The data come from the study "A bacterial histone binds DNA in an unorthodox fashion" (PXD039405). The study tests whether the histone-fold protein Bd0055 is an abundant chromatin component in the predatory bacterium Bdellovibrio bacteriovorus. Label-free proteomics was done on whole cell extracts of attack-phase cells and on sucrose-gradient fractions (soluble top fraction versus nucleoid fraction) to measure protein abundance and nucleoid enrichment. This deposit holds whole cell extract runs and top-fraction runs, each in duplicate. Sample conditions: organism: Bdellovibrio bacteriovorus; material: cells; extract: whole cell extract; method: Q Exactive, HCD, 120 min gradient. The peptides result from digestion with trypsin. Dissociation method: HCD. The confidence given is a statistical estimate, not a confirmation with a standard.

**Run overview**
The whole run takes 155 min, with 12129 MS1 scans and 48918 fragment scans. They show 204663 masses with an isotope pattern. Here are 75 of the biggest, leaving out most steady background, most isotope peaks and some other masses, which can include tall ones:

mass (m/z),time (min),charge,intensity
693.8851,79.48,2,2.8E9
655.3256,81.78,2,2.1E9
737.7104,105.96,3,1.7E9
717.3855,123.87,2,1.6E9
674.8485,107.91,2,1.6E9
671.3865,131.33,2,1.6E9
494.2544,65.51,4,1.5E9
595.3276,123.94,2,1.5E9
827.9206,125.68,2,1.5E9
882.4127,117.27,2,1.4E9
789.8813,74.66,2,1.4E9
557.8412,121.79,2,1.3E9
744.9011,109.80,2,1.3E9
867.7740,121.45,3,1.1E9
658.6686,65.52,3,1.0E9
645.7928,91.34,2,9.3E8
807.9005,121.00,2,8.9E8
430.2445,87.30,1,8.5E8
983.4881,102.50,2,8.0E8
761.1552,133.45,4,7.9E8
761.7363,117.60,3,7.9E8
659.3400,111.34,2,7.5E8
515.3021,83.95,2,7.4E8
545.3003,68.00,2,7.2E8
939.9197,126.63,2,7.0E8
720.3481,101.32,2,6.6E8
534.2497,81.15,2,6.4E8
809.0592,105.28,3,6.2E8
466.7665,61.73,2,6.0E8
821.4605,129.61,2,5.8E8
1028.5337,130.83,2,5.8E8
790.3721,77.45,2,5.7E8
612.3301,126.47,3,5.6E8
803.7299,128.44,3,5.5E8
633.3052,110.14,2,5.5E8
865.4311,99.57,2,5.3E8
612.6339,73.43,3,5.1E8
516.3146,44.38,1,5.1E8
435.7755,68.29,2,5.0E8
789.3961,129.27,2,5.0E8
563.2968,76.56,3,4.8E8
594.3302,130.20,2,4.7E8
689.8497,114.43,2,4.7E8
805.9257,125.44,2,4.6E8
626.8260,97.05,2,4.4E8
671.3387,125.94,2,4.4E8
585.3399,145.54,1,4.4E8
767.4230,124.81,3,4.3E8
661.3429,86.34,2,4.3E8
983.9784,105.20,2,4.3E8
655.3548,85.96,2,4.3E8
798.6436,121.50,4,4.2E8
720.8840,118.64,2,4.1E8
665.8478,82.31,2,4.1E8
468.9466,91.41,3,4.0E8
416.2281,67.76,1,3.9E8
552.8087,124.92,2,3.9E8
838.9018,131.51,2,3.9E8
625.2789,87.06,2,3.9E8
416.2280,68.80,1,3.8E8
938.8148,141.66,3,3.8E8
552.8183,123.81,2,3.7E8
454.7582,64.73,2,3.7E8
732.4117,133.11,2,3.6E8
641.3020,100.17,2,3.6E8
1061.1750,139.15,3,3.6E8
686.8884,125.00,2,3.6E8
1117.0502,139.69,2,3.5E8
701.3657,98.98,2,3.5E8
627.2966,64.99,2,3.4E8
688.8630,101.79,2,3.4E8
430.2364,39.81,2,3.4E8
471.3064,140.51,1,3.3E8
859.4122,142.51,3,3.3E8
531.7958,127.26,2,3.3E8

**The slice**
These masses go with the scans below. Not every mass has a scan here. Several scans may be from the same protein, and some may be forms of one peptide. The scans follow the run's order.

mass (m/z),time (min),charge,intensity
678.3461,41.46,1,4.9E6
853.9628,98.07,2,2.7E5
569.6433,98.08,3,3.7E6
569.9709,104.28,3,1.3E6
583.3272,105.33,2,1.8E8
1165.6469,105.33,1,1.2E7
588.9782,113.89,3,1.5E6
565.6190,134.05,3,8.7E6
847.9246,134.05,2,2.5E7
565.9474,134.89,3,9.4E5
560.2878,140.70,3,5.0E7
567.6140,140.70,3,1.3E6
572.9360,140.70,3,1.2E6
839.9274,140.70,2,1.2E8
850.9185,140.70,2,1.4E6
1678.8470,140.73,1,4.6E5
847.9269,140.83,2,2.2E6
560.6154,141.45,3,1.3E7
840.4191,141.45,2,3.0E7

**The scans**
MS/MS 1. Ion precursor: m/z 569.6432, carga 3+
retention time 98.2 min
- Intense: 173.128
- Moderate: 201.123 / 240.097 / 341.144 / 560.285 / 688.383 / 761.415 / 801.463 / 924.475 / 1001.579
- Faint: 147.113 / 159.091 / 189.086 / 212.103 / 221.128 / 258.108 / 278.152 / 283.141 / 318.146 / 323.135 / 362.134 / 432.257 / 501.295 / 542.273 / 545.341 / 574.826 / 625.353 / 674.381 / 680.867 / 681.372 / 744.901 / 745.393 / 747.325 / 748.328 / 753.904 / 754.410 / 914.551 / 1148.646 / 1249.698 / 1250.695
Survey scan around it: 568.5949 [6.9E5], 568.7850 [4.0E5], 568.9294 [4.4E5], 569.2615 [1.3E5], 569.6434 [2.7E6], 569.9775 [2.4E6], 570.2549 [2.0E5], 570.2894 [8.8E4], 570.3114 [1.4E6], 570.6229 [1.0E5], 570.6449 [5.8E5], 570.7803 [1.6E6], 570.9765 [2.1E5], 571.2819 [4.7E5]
Identified fragments: 147.113 = y1; 173.128 = a2; 201.123 = b2; 212.103 = internal PN; 240.097 = internal EQ-H2O; 258.108 = internal EQ; 278.152 = y2; 283.141 = internal PNA; 501.295 = y9^2+; 560.285 = y5; 574.826 = y10^2+; 625.353 = y11^2+; 680.867 = y12-NH3^2+; 681.372 = y12-NH3^2+ isotope; 688.383 = y6; 744.901 = y13-H2O^2+; 745.393 = y13-NH3^2+; 753.904 = y13^2+; 754.410 = y13^2+ isotope; 801.463 = y7; 914.551 = y8; 1001.579 = y9; 1148.646 = y10; 1249.698 = y11; 1250.695 = y11 isotope
Rank 1: SIEQTFSIIKPNAMK
Certainty: near certain
From: Nucleoside diphosphate kinase (ndk, Q6MGU4)

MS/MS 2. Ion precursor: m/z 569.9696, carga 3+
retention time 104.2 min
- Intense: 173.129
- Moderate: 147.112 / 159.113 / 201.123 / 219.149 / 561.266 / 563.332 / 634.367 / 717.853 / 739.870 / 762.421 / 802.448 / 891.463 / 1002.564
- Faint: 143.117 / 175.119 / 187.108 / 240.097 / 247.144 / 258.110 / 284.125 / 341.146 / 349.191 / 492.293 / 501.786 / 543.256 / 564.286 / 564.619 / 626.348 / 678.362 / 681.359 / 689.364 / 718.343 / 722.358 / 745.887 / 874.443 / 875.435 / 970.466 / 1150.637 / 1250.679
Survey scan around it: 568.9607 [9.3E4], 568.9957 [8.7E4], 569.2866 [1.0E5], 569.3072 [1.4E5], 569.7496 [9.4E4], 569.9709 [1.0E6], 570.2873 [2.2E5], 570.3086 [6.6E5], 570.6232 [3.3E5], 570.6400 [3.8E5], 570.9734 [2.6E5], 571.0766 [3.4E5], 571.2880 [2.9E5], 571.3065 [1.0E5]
Against scan 1, the neutral mass is about 0.98 Da heavier. The peaks in common include scan 1's b2 and y1. Moved by the same mass, divided by the ion's charge: that scan's y5 to 561.266, y6 to 689.364, y7 to 802.448, y9 to 1002.564, y9^2+ to 501.786.
Identified fragments: 147.112 = y1; 173.129 = a2; 201.123 = b2; 240.097 = internal EQ-H2O; 258.110 = internal EQ; 284.125 = internal PN(+0.98)A; 349.191 = y3; 501.786 = y9^2+; 561.266 = y5; 681.359 = y12-NH3^2+; 689.364 = y6; 745.887 = y13-NH3^2+; 802.448 = y7; 1002.564 = y9; 1250.679 = y11
Rank 1: SIEQTFSIIKPN(+0.98)AMK
Certainty: near certain
From: Nucleoside diphosphate kinase (ndk, Q6MGU4)

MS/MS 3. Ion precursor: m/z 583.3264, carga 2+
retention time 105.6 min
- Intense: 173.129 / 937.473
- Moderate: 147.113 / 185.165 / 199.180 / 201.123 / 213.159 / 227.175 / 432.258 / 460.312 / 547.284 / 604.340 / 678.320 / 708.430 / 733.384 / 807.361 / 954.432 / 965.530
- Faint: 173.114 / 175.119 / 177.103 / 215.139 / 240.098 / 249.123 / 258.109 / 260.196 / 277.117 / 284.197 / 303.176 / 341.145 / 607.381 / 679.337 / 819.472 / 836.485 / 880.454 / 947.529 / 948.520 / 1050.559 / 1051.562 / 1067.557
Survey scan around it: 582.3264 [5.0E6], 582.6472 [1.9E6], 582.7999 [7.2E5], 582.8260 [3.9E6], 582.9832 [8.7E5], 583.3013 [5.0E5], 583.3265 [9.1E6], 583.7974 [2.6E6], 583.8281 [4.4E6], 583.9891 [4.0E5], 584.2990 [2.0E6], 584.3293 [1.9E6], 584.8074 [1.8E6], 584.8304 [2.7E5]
Against scan 1, the neutral mass is about 541.27 Da lighter. The peaks in common include scan 1's b2 and y1. Shifted by that mass: that scan's y7 to 260.196 (y2 here), y9 to 460.312 (y4 here), y10 to 607.381 (y5 here), y11 to 708.430 (y6 here).
Identified fragments: 147.113 = y1; 173.129 = a2; 199.180 = internal II-CO; 201.123 = b2; 227.175 = internal II; 240.098 = internal EQ-H2O; 249.123 = internal TF; 258.109 = internal EQ; 260.196 = y2; 460.312 = y4; 607.381 = y5; 708.430 = y6; 836.485 = y7; 965.530 = y8
Rank 1: SIEQTFSIIK
Certainty: near certain
From: Nucleoside diphosphate kinase (ndk, Q6MGU4)

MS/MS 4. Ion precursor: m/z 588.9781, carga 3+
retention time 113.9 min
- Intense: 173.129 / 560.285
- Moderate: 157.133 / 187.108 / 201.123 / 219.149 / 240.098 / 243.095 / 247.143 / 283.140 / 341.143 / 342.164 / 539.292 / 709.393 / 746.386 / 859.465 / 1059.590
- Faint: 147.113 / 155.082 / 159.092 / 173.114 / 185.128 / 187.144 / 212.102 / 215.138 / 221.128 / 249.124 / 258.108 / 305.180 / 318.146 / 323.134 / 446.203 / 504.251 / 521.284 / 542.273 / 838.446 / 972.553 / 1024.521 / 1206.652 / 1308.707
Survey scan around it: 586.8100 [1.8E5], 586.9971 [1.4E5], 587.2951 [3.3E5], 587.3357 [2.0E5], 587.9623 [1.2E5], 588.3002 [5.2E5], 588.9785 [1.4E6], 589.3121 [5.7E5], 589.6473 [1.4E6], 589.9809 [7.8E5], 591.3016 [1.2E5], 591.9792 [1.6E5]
Relative to scan 1, the neutral mass is about 58.00 Da heavier. Recurring here: that scan's b2, y1 and y5. Shifted by that mass: that scan's y6 to 746.386, y7 to 859.465, y8 to 972.553, y9 to 1059.590, y10 to 1206.652.
Identified fragments: 147.113 = y1; 173.129 = a2; 201.123 = b2; 212.102 = internal PN; 221.128 = internal TF-CO; 240.098 = internal EQ-H2O; 249.124 = internal TF; 258.108 = internal EQ; 283.140 = internal PNA; 446.203 = y4-NH3; 560.285 = y5; 746.386 = y6; 859.465 = y7; 972.553 = y8; 1059.590 = y9; 1206.652 = y10
Rank 1: SIEQTFSIIK(+58.01)PNAMK
Certainty: likely
From: Nucleoside diphosphate kinase (ndk, Q6MGU4), if the peptide is right

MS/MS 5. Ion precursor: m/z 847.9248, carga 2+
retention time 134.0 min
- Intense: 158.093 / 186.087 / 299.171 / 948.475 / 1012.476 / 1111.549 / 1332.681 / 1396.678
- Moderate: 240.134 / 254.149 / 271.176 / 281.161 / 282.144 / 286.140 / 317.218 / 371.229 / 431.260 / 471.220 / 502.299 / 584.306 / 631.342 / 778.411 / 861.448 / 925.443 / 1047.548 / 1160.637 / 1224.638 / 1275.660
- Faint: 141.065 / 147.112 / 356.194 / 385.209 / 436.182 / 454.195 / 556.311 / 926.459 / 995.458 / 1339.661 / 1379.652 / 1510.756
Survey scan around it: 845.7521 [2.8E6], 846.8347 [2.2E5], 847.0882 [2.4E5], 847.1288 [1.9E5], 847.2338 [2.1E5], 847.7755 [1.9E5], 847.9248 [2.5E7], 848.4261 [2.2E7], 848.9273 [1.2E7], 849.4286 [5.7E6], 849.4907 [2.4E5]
Identified fragments: 147.112 = y1; 158.093 = a2; 186.087 = b2; 271.176 = a3; 281.161 = b3-H2O; 282.144 = b3-NH3; 286.140 = internal IGD; 299.171 = b3; 317.218 = y3; 356.194 = b4; 385.209 = internal GDIV; 431.260 = y4; 454.195 = b5-NH3; 471.220 = b5; 502.299 = y5; 556.311 = a6; 584.306 = b6; 631.342 = y6; 778.411 = y7; 861.448 = y8-CH4SO; 925.443 = y8; 948.475 = y9-CH4SO; 995.458 = y9-NH3; 1012.476 = y9; 1047.548 = y10-CH4SO; 1111.549 = y10; 1160.637 = y11-CH4SO; 1224.638 = y11; 1275.660 = y12-CH4SO; 1332.681 = y13-CH4SO; 1339.661 = y12; 1379.652 = y13-NH3; 1396.678 = y13
Rank 1: NAIGDIVSM(+15.99)FEANGLK
Certainty: near certain
From: Nucleoside diphosphate kinase (ndk, Q6MGU4)

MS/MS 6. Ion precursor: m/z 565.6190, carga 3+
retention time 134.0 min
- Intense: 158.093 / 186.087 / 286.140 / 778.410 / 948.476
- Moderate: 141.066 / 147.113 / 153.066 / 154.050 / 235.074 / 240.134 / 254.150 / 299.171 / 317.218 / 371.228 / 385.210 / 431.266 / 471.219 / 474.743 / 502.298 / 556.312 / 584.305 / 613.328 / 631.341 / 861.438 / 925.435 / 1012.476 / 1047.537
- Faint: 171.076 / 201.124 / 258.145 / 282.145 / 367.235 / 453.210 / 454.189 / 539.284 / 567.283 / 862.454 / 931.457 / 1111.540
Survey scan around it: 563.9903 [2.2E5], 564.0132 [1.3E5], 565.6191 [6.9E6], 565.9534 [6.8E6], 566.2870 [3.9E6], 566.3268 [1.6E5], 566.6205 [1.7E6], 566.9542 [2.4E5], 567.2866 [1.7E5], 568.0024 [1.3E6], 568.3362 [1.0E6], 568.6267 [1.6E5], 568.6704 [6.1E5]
Same neutral mass as scan 5, at another charge and at about the same time. Shared peaks include scan 5's y1, y3, y4, y5, y6, y7, y9 and y10.
Identified fragments: 147.113 = y1; 158.093 = a2; 186.087 = b2; 235.074 = internal SM(+15.99); 282.145 = b3-NH3; 286.140 = internal IGD; 299.171 = b3; 317.218 = y3; 385.210 = internal GDIV; 431.266 = y4; 453.210 = b5-H2O; 454.189 = b5-NH3; 471.219 = b5; 502.298 = y5; 556.312 = a6; 567.283 = b6-NH3; 584.305 = b6; 613.328 = y6-H2O; 631.341 = y6; 778.410 = y7; 948.476 = y9-CH4SO; 1012.476 = y9; 1111.540 = y10
Rank 1: NAIGDIVSM(+15.99)FEANGLK
Certainty: near certain
From: Nucleoside diphosphate kinase (ndk, Q6MGU4)

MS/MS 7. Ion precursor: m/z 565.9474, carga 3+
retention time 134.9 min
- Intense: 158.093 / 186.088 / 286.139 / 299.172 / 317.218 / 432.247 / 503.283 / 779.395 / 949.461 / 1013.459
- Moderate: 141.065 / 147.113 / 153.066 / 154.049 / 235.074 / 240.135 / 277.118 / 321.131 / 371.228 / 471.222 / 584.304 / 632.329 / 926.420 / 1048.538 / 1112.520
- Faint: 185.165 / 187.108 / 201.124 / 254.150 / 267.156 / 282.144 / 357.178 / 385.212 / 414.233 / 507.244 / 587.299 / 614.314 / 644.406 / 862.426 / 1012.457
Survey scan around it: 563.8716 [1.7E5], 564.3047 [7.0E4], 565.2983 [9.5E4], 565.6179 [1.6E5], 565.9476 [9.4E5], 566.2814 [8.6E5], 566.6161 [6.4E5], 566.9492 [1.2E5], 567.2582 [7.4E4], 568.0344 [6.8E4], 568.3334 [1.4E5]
Relative to scan 6, the neutral mass is about 0.99 Da heavier. Recurring here: that scan's b2, b3, b5, b6, y1 and y3. Shifted by that mass: scan 6's y4 to 432.247, y5 to 503.283, y6 to 632.329, y7 to 779.395, y9 to 1013.459.
Identified fragments: 147.113 = y1; 158.093 = a2; 186.088 = b2; 187.108 = internal VS; 235.074 = internal SM(+15.99); 277.118 = internal FE; 282.144 = b3-NH3; 286.139 = internal IGD; 299.172 = b3; 317.218 = y3; 357.178 = internal AIGD; 414.233 = y4-H2O; 432.247 = y4; 471.222 = b5; 503.283 = y5; 584.304 = b6; 614.314 = y6-H2O; 632.329 = y6; 779.395 = y7; 862.426 = y8-CH4SO; 926.420 = y8; 949.461 = y9-CH4SO; 1013.459 = y9; 1048.538 = y10-CH4SO; 1112.520 = y10
Rank 1: NAIGDIVSM(+15.99)FEAN(+0.98)GLK
Certainty: near certain
From: Nucleoside diphosphate kinase (ndk, Q6MGU4)

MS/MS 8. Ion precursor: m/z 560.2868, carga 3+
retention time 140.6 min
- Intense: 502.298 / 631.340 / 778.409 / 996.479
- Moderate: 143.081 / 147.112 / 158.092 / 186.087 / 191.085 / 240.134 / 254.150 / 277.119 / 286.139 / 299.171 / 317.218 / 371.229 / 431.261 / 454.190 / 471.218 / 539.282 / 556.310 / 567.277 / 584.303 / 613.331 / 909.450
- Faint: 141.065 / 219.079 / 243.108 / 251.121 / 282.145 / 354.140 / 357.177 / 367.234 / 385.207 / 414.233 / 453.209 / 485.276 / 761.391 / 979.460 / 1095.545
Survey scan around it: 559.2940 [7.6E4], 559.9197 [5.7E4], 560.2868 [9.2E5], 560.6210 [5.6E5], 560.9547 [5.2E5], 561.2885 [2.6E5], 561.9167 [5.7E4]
Relative to scan 5, the neutral mass is about 16.00 Da lighter. The peaks in common include that scan's b5, b6, y1, y3, y4, y5, y6 and y7. Shifted by that mass: that scan's y8 to 909.450, y9 to 996.479, y10 to 1095.545.
Identified fragments: 147.112 = y1; 158.092 = a2; 186.087 = b2; 191.085 = internal SM-CO; 219.079 = internal SM; 243.108 = internal ANG; 277.119 = internal FE; 282.145 = b3-NH3; 286.139 = internal IGD; 299.171 = b3; 317.218 = y3; 357.177 = internal AIGD; 385.207 = internal GDIV; 414.233 = y4-NH3; 431.261 = y4; 453.209 = b5-H2O; 454.190 = b5-NH3; 471.218 = b5; 485.276 = y5-NH3; 502.298 = y5; 556.310 = a6; 567.277 = b6-NH3; 584.303 = b6; 613.331 = y6-H2O; 631.340 = y6; 778.409 = y7; 909.450 = y8; 979.460 = y9-NH3; 996.479 = y9; 1095.545 = y10
Rank 1: NAIGDIVSMFEANGLK
Certainty: near certain
From: Nucleoside diphosphate kinase (ndk, Q6MGU4)

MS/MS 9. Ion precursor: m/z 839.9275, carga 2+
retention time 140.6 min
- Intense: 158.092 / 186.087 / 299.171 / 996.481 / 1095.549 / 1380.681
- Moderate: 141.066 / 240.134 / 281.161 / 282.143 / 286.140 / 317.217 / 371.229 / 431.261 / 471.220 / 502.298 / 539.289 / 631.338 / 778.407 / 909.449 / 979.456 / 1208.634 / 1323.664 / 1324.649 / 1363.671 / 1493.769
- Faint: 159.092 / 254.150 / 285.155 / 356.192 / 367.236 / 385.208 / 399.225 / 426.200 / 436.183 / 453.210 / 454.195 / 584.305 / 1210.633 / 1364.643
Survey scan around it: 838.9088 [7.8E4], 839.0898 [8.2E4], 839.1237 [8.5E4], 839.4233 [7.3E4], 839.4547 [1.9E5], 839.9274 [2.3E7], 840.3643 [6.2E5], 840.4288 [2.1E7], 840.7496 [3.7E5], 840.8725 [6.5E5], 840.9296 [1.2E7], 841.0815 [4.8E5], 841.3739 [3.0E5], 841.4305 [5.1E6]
The same neutral mass as scan 8, at another charge and at about the same time. Recurring here: that scan's y3, y4, y5, y6, y7, y8, y9 and y10.
Identified fragments: 158.092 = a2; 186.087 = b2; 281.161 = b3-H2O; 282.143 = b3-NH3; 285.155 = internal NGL; 286.140 = internal IGD; 299.171 = b3; 317.217 = y3; 356.192 = b4; 385.208 = internal GDIV; 399.225 = internal IGDI; 431.261 = y4; 453.210 = b5-H2O; 454.195 = b5-NH3; 471.220 = b5; 502.298 = y5; 584.305 = b6; 631.338 = y6; 778.407 = y7; 909.449 = y8; 979.456 = y9-NH3; 996.481 = y9; 1095.549 = y10; 1208.634 = y11; 1323.664 = y12; 1380.681 = y13; 1493.769 = y14
Rank 1: NAIGDIVSMFEANGLK
Certainty: near certain
From: Nucleoside diphosphate kinase (ndk, Q6MGU4)

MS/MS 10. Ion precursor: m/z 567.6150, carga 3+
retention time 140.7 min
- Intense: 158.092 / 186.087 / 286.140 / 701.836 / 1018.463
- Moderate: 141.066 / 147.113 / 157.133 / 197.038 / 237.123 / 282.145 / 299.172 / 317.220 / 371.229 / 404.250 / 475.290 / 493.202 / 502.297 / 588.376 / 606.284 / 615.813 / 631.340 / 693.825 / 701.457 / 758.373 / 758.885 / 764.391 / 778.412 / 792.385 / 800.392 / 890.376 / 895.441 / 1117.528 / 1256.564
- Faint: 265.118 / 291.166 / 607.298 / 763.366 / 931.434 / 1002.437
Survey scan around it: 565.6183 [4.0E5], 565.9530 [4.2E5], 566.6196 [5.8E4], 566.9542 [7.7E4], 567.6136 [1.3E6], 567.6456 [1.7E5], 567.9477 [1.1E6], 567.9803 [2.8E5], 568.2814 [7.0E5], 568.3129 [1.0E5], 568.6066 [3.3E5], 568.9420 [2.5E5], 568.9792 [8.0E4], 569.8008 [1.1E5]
Relative to scan 9, the neutral mass is about 21.98 Da heavier. The peaks in common include scan 9's b2, b3, y3, y5, y6 and y7. Moved by the same mass: scan 9's b5 to 493.202, b6 to 606.284.
Identified fragments: 147.113 = y1; 158.092 = a2; 186.087 = b2; 282.145 = b3-NH3; 299.172 = b3; 317.220 = y3; 493.202 = b5; 502.297 = y5; 606.284 = b6; 631.340 = y6; 701.836 = y13^2+; 758.373 = y14^2+; 764.391 = a8; 778.412 = y7; 792.385 = b8
Rank 1: NAIGDIVSMFEANGLK plus a sodium ion in place of a proton (+21.982 Da), site not determined
Certainty: very likely
From: Nucleoside diphosphate kinase (ndk, Q6MGU4)

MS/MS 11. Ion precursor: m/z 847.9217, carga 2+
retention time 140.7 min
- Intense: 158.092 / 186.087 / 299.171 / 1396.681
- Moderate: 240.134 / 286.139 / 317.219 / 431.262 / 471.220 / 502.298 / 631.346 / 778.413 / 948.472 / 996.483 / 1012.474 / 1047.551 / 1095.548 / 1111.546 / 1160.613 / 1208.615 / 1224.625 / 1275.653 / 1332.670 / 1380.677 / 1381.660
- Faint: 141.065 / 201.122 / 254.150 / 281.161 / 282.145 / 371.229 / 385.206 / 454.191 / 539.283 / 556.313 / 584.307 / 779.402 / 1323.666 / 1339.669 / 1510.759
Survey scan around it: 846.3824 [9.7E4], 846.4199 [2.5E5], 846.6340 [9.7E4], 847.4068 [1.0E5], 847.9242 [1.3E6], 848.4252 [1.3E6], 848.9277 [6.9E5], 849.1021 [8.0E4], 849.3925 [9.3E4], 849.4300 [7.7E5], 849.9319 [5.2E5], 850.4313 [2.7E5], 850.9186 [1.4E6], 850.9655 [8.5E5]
Same precursor as scan 5, but 7 min later. Shared peaks include that scan's y5, y6, y7, y9, y10, y11, y12 and y13.
Identified fragments: 158.092 = a2; 186.087 = b2; 281.161 = b3-H2O; 282.145 = b3-NH3; 286.139 = internal IGD; 299.171 = b3; 317.219 = y3; 385.206 = internal GDIV; 431.262 = y4; 454.191 = b5-NH3; 471.220 = b5; 502.298 = y5; 556.313 = a6; 584.307 = b6; 631.346 = y6; 778.413 = y7; 1012.474 = y9; 1047.551 = y10-CH4SO; 1111.546 = y10; 1224.625 = y11; 1275.653 = y12-CH4SO; 1339.669 = y12; 1396.681 = y13
Rank 1: NAIGDIVSM(+15.99)FEANGLK
Certainty: near certain
From: Nucleoside diphosphate kinase (ndk, Q6MGU4)

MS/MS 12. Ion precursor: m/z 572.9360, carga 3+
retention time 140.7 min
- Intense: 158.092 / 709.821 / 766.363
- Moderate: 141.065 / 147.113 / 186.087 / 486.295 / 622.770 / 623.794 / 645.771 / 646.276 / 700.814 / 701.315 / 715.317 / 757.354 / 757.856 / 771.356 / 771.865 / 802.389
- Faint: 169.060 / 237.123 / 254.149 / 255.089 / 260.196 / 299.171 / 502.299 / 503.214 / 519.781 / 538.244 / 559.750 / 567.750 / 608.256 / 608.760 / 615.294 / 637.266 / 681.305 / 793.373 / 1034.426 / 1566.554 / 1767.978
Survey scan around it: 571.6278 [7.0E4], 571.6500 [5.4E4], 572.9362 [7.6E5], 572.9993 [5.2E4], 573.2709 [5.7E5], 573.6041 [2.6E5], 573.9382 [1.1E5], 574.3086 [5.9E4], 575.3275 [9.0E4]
Against scan 9, this peptide measures about 37.95 Da heavier. Recurring here: scan 9's b2, b3 and y5. Moved by the same mass: scan 9's y9 to 1034.426.
Identified fragments: 147.113 = y1; 158.092 = a2; 169.060 = b2-NH3; 186.087 = b2; 260.196 = y2; 299.171 = b3; 502.299 = y5; 623.794 = y11^2+; 681.305 = y12^2+; 700.814 = y13-H2O^2+; 701.315 = y13-NH3^2+; 709.821 = y13^2+; 757.354 = y14-H2O^2+; 757.856 = y14-NH3^2+; 766.363 = y14^2+; 793.373 = y15-NH3^2+; 1034.426 = y9
Rank 1: NAIGDIVSMFEANGLK with a calcium ion in place of two protons (+37.947 Da) (unlocalised)
Certainty: very likely
From: Nucleoside diphosphate kinase (ndk, Q6MGU4)

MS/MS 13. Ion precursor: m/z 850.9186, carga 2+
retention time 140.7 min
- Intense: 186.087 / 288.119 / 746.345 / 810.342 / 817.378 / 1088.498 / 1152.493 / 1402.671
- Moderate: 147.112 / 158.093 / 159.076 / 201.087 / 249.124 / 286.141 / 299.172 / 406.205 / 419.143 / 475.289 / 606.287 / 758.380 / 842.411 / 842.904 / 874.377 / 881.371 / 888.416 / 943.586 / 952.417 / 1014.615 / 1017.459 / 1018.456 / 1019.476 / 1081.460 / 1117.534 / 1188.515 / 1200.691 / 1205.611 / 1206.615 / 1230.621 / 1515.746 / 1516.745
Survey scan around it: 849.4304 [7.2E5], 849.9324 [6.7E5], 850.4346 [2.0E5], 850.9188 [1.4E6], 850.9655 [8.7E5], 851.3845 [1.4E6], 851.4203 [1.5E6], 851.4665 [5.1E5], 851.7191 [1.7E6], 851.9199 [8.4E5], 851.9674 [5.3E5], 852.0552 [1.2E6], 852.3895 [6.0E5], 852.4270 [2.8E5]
Identified fragments: 147.112 = y1; 158.093 = a2; 186.087 = b2; 286.141 = internal IGD; 299.172 = b3; 758.380 = y14^2+; 842.411 = precursor-NH3^2+; 1018.456 = y9; 1117.534 = y10; 1230.621 = y11; 1402.671 = y13; 1515.746 = y14; 1516.745 = y14 isotope
Rank 1: NAIGDIVSMFEANGLK, carrying a sodium ion in place of a proton (+21.982 Da) at an undetermined site
Certainty: toss-up
From: Nucleoside diphosphate kinase (ndk, Q6MGU4), if the peptide is right

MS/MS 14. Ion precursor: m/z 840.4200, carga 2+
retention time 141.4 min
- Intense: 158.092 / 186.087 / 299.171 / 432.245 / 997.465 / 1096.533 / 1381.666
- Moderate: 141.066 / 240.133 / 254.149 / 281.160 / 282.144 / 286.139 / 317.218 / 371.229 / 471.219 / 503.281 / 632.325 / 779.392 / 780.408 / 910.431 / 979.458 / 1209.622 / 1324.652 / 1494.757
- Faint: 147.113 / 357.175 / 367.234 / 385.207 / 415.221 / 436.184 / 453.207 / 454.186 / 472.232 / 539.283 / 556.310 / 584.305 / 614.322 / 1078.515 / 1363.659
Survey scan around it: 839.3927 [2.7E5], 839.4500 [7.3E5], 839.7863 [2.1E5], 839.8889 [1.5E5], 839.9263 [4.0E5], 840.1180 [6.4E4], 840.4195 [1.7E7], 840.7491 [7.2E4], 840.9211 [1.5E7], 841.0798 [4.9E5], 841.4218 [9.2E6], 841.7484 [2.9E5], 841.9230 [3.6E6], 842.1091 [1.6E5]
Compared with scan 9, the neutral mass is about 0.98 Da heavier. Shared peaks include scan 9's b2, b3, b5, b6 and y3. Shifted by that mass: that scan's y4 to 432.245, y5 to 503.281, y6 to 632.325, y7 to 779.392, y8 to 910.431.
Identified fragments: 147.113 = y1; 158.092 = a2; 186.087 = b2; 281.160 = b3-H2O; 282.144 = b3-NH3; 286.139 = internal IGD; 299.171 = b3; 317.218 = y3; 357.175 = internal AIGD; 385.207 = internal GDIV; 415.221 = y4-NH3; 432.245 = y4; 453.207 = b5-H2O; 471.219 = b5; 503.281 = y5; 556.310 = a6; 584.305 = b6; 632.325 = y6; 779.392 = y7; 910.431 = y8; 979.458 = y9-H2O; 997.465 = y9; 1078.515 = y10-H2O; 1096.533 = y10; 1209.622 = y11; 1324.652 = y12; 1363.659 = y13-H2O; 1381.666 = y13; 1494.757 = y14
Rank 1: NAIGDIVSMFEAN(+0.98)GLK
Certainty: near certain
From: Nucleoside diphosphate kinase (ndk, Q6MGU4)

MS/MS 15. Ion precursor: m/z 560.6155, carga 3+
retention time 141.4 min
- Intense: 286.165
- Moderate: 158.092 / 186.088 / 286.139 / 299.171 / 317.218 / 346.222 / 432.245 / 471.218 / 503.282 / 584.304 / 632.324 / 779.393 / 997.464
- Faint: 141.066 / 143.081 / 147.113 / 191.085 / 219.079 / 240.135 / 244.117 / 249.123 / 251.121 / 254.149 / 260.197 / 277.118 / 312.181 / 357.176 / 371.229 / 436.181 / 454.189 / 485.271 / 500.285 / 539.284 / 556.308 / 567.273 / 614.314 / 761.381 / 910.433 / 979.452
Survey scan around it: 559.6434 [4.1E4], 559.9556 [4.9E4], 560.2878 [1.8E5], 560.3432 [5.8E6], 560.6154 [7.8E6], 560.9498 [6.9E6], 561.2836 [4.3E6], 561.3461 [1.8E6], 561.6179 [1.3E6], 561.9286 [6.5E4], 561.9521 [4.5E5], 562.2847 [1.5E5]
Same neutral mass as scan 14, at another charge and at about the same time. Shared peaks include that scan's y1, y3, y4, y5, y6, y7, y8 and y9.
Identified fragments: 147.113 = y1; 158.092 = a2; 186.088 = b2; 191.085 = internal SM-CO; 219.079 = internal SM; 249.123 = internal FE-CO; 260.197 = y2; 277.118 = internal FE; 286.139 = internal IGD; 299.171 = b3; 317.218 = y3; 357.176 = internal AIGD; 432.245 = y4; 454.189 = b5-NH3; 471.218 = b5; 503.282 = y5; 556.308 = a6; 567.273 = b6-NH3; 584.304 = b6; 614.314 = y6-H2O; 632.324 = y6; 761.381 = y7-H2O; 779.393 = y7; 910.433 = y8; 979.452 = y9-H2O; 997.464 = y9
Rank 1: NAIGDIVSMFEAN(+0.98)GLK
Certainty: near certain
From: Nucleoside diphosphate kinase (ndk, Q6MGU4)

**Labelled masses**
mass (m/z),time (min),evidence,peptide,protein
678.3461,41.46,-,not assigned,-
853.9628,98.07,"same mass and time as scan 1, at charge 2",SIEQTFSIIKPNAMK,ndk
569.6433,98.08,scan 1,SIEQTFSIIKPNAMK,ndk
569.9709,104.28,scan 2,SIEQTFSIIKPN(+0.98)AMK,ndk
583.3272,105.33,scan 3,SIEQTFSIIK,ndk
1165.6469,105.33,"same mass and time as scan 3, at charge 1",SIEQTFSIIK,ndk
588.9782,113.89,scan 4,SIEQTFSIIK(+58.01)PNAMK (uncertain),"ndk, if the peptide is right"
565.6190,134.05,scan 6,NAIGDIVSM(+15.99)FEANGLK,ndk
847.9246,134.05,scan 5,NAIGDIVSM(+15.99)FEANGLK,ndk
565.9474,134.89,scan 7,NAIGDIVSM(+15.99)FEAN(+0.98)GLK,ndk
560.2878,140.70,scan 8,NAIGDIVSMFEANGLK,ndk
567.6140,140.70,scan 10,"NAIGDIVSMFEANGLK and a sodium ion in place of a proton (+21.982 Da), position not fixed by the fragments",ndk
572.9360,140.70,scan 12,NAIGDIVSMFEANGLK with a calcium ion in place of two protons (+37.947 Da); the site is not settled,ndk
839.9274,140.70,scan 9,NAIGDIVSMFEANGLK,ndk
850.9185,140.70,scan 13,NAIGDIVSMFEANGLK + a sodium ion in place of a proton (+21.982 Da) (site open) (only a guess),"ndk, if the peptide is right"
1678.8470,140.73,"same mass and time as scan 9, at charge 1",NAIGDIVSMFEANGLK,ndk
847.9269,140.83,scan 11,NAIGDIVSM(+15.99)FEANGLK,ndk
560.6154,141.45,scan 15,NAIGDIVSMFEAN(+0.98)GLK,ndk
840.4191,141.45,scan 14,NAIGDIVSMFEAN(+0.98)GLK,ndk

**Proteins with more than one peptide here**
- Scans 1, 2, 3, 5, 6, 7, 8, 9, 10, 11, 12, 14 and 15: 3 peptides of Nucleoside diphosphate kinase (ndk, Q6MGU4). These scans cover residues 2-16 and 18-33 of its 141 residues. Scans 4 and 13 may belong here too.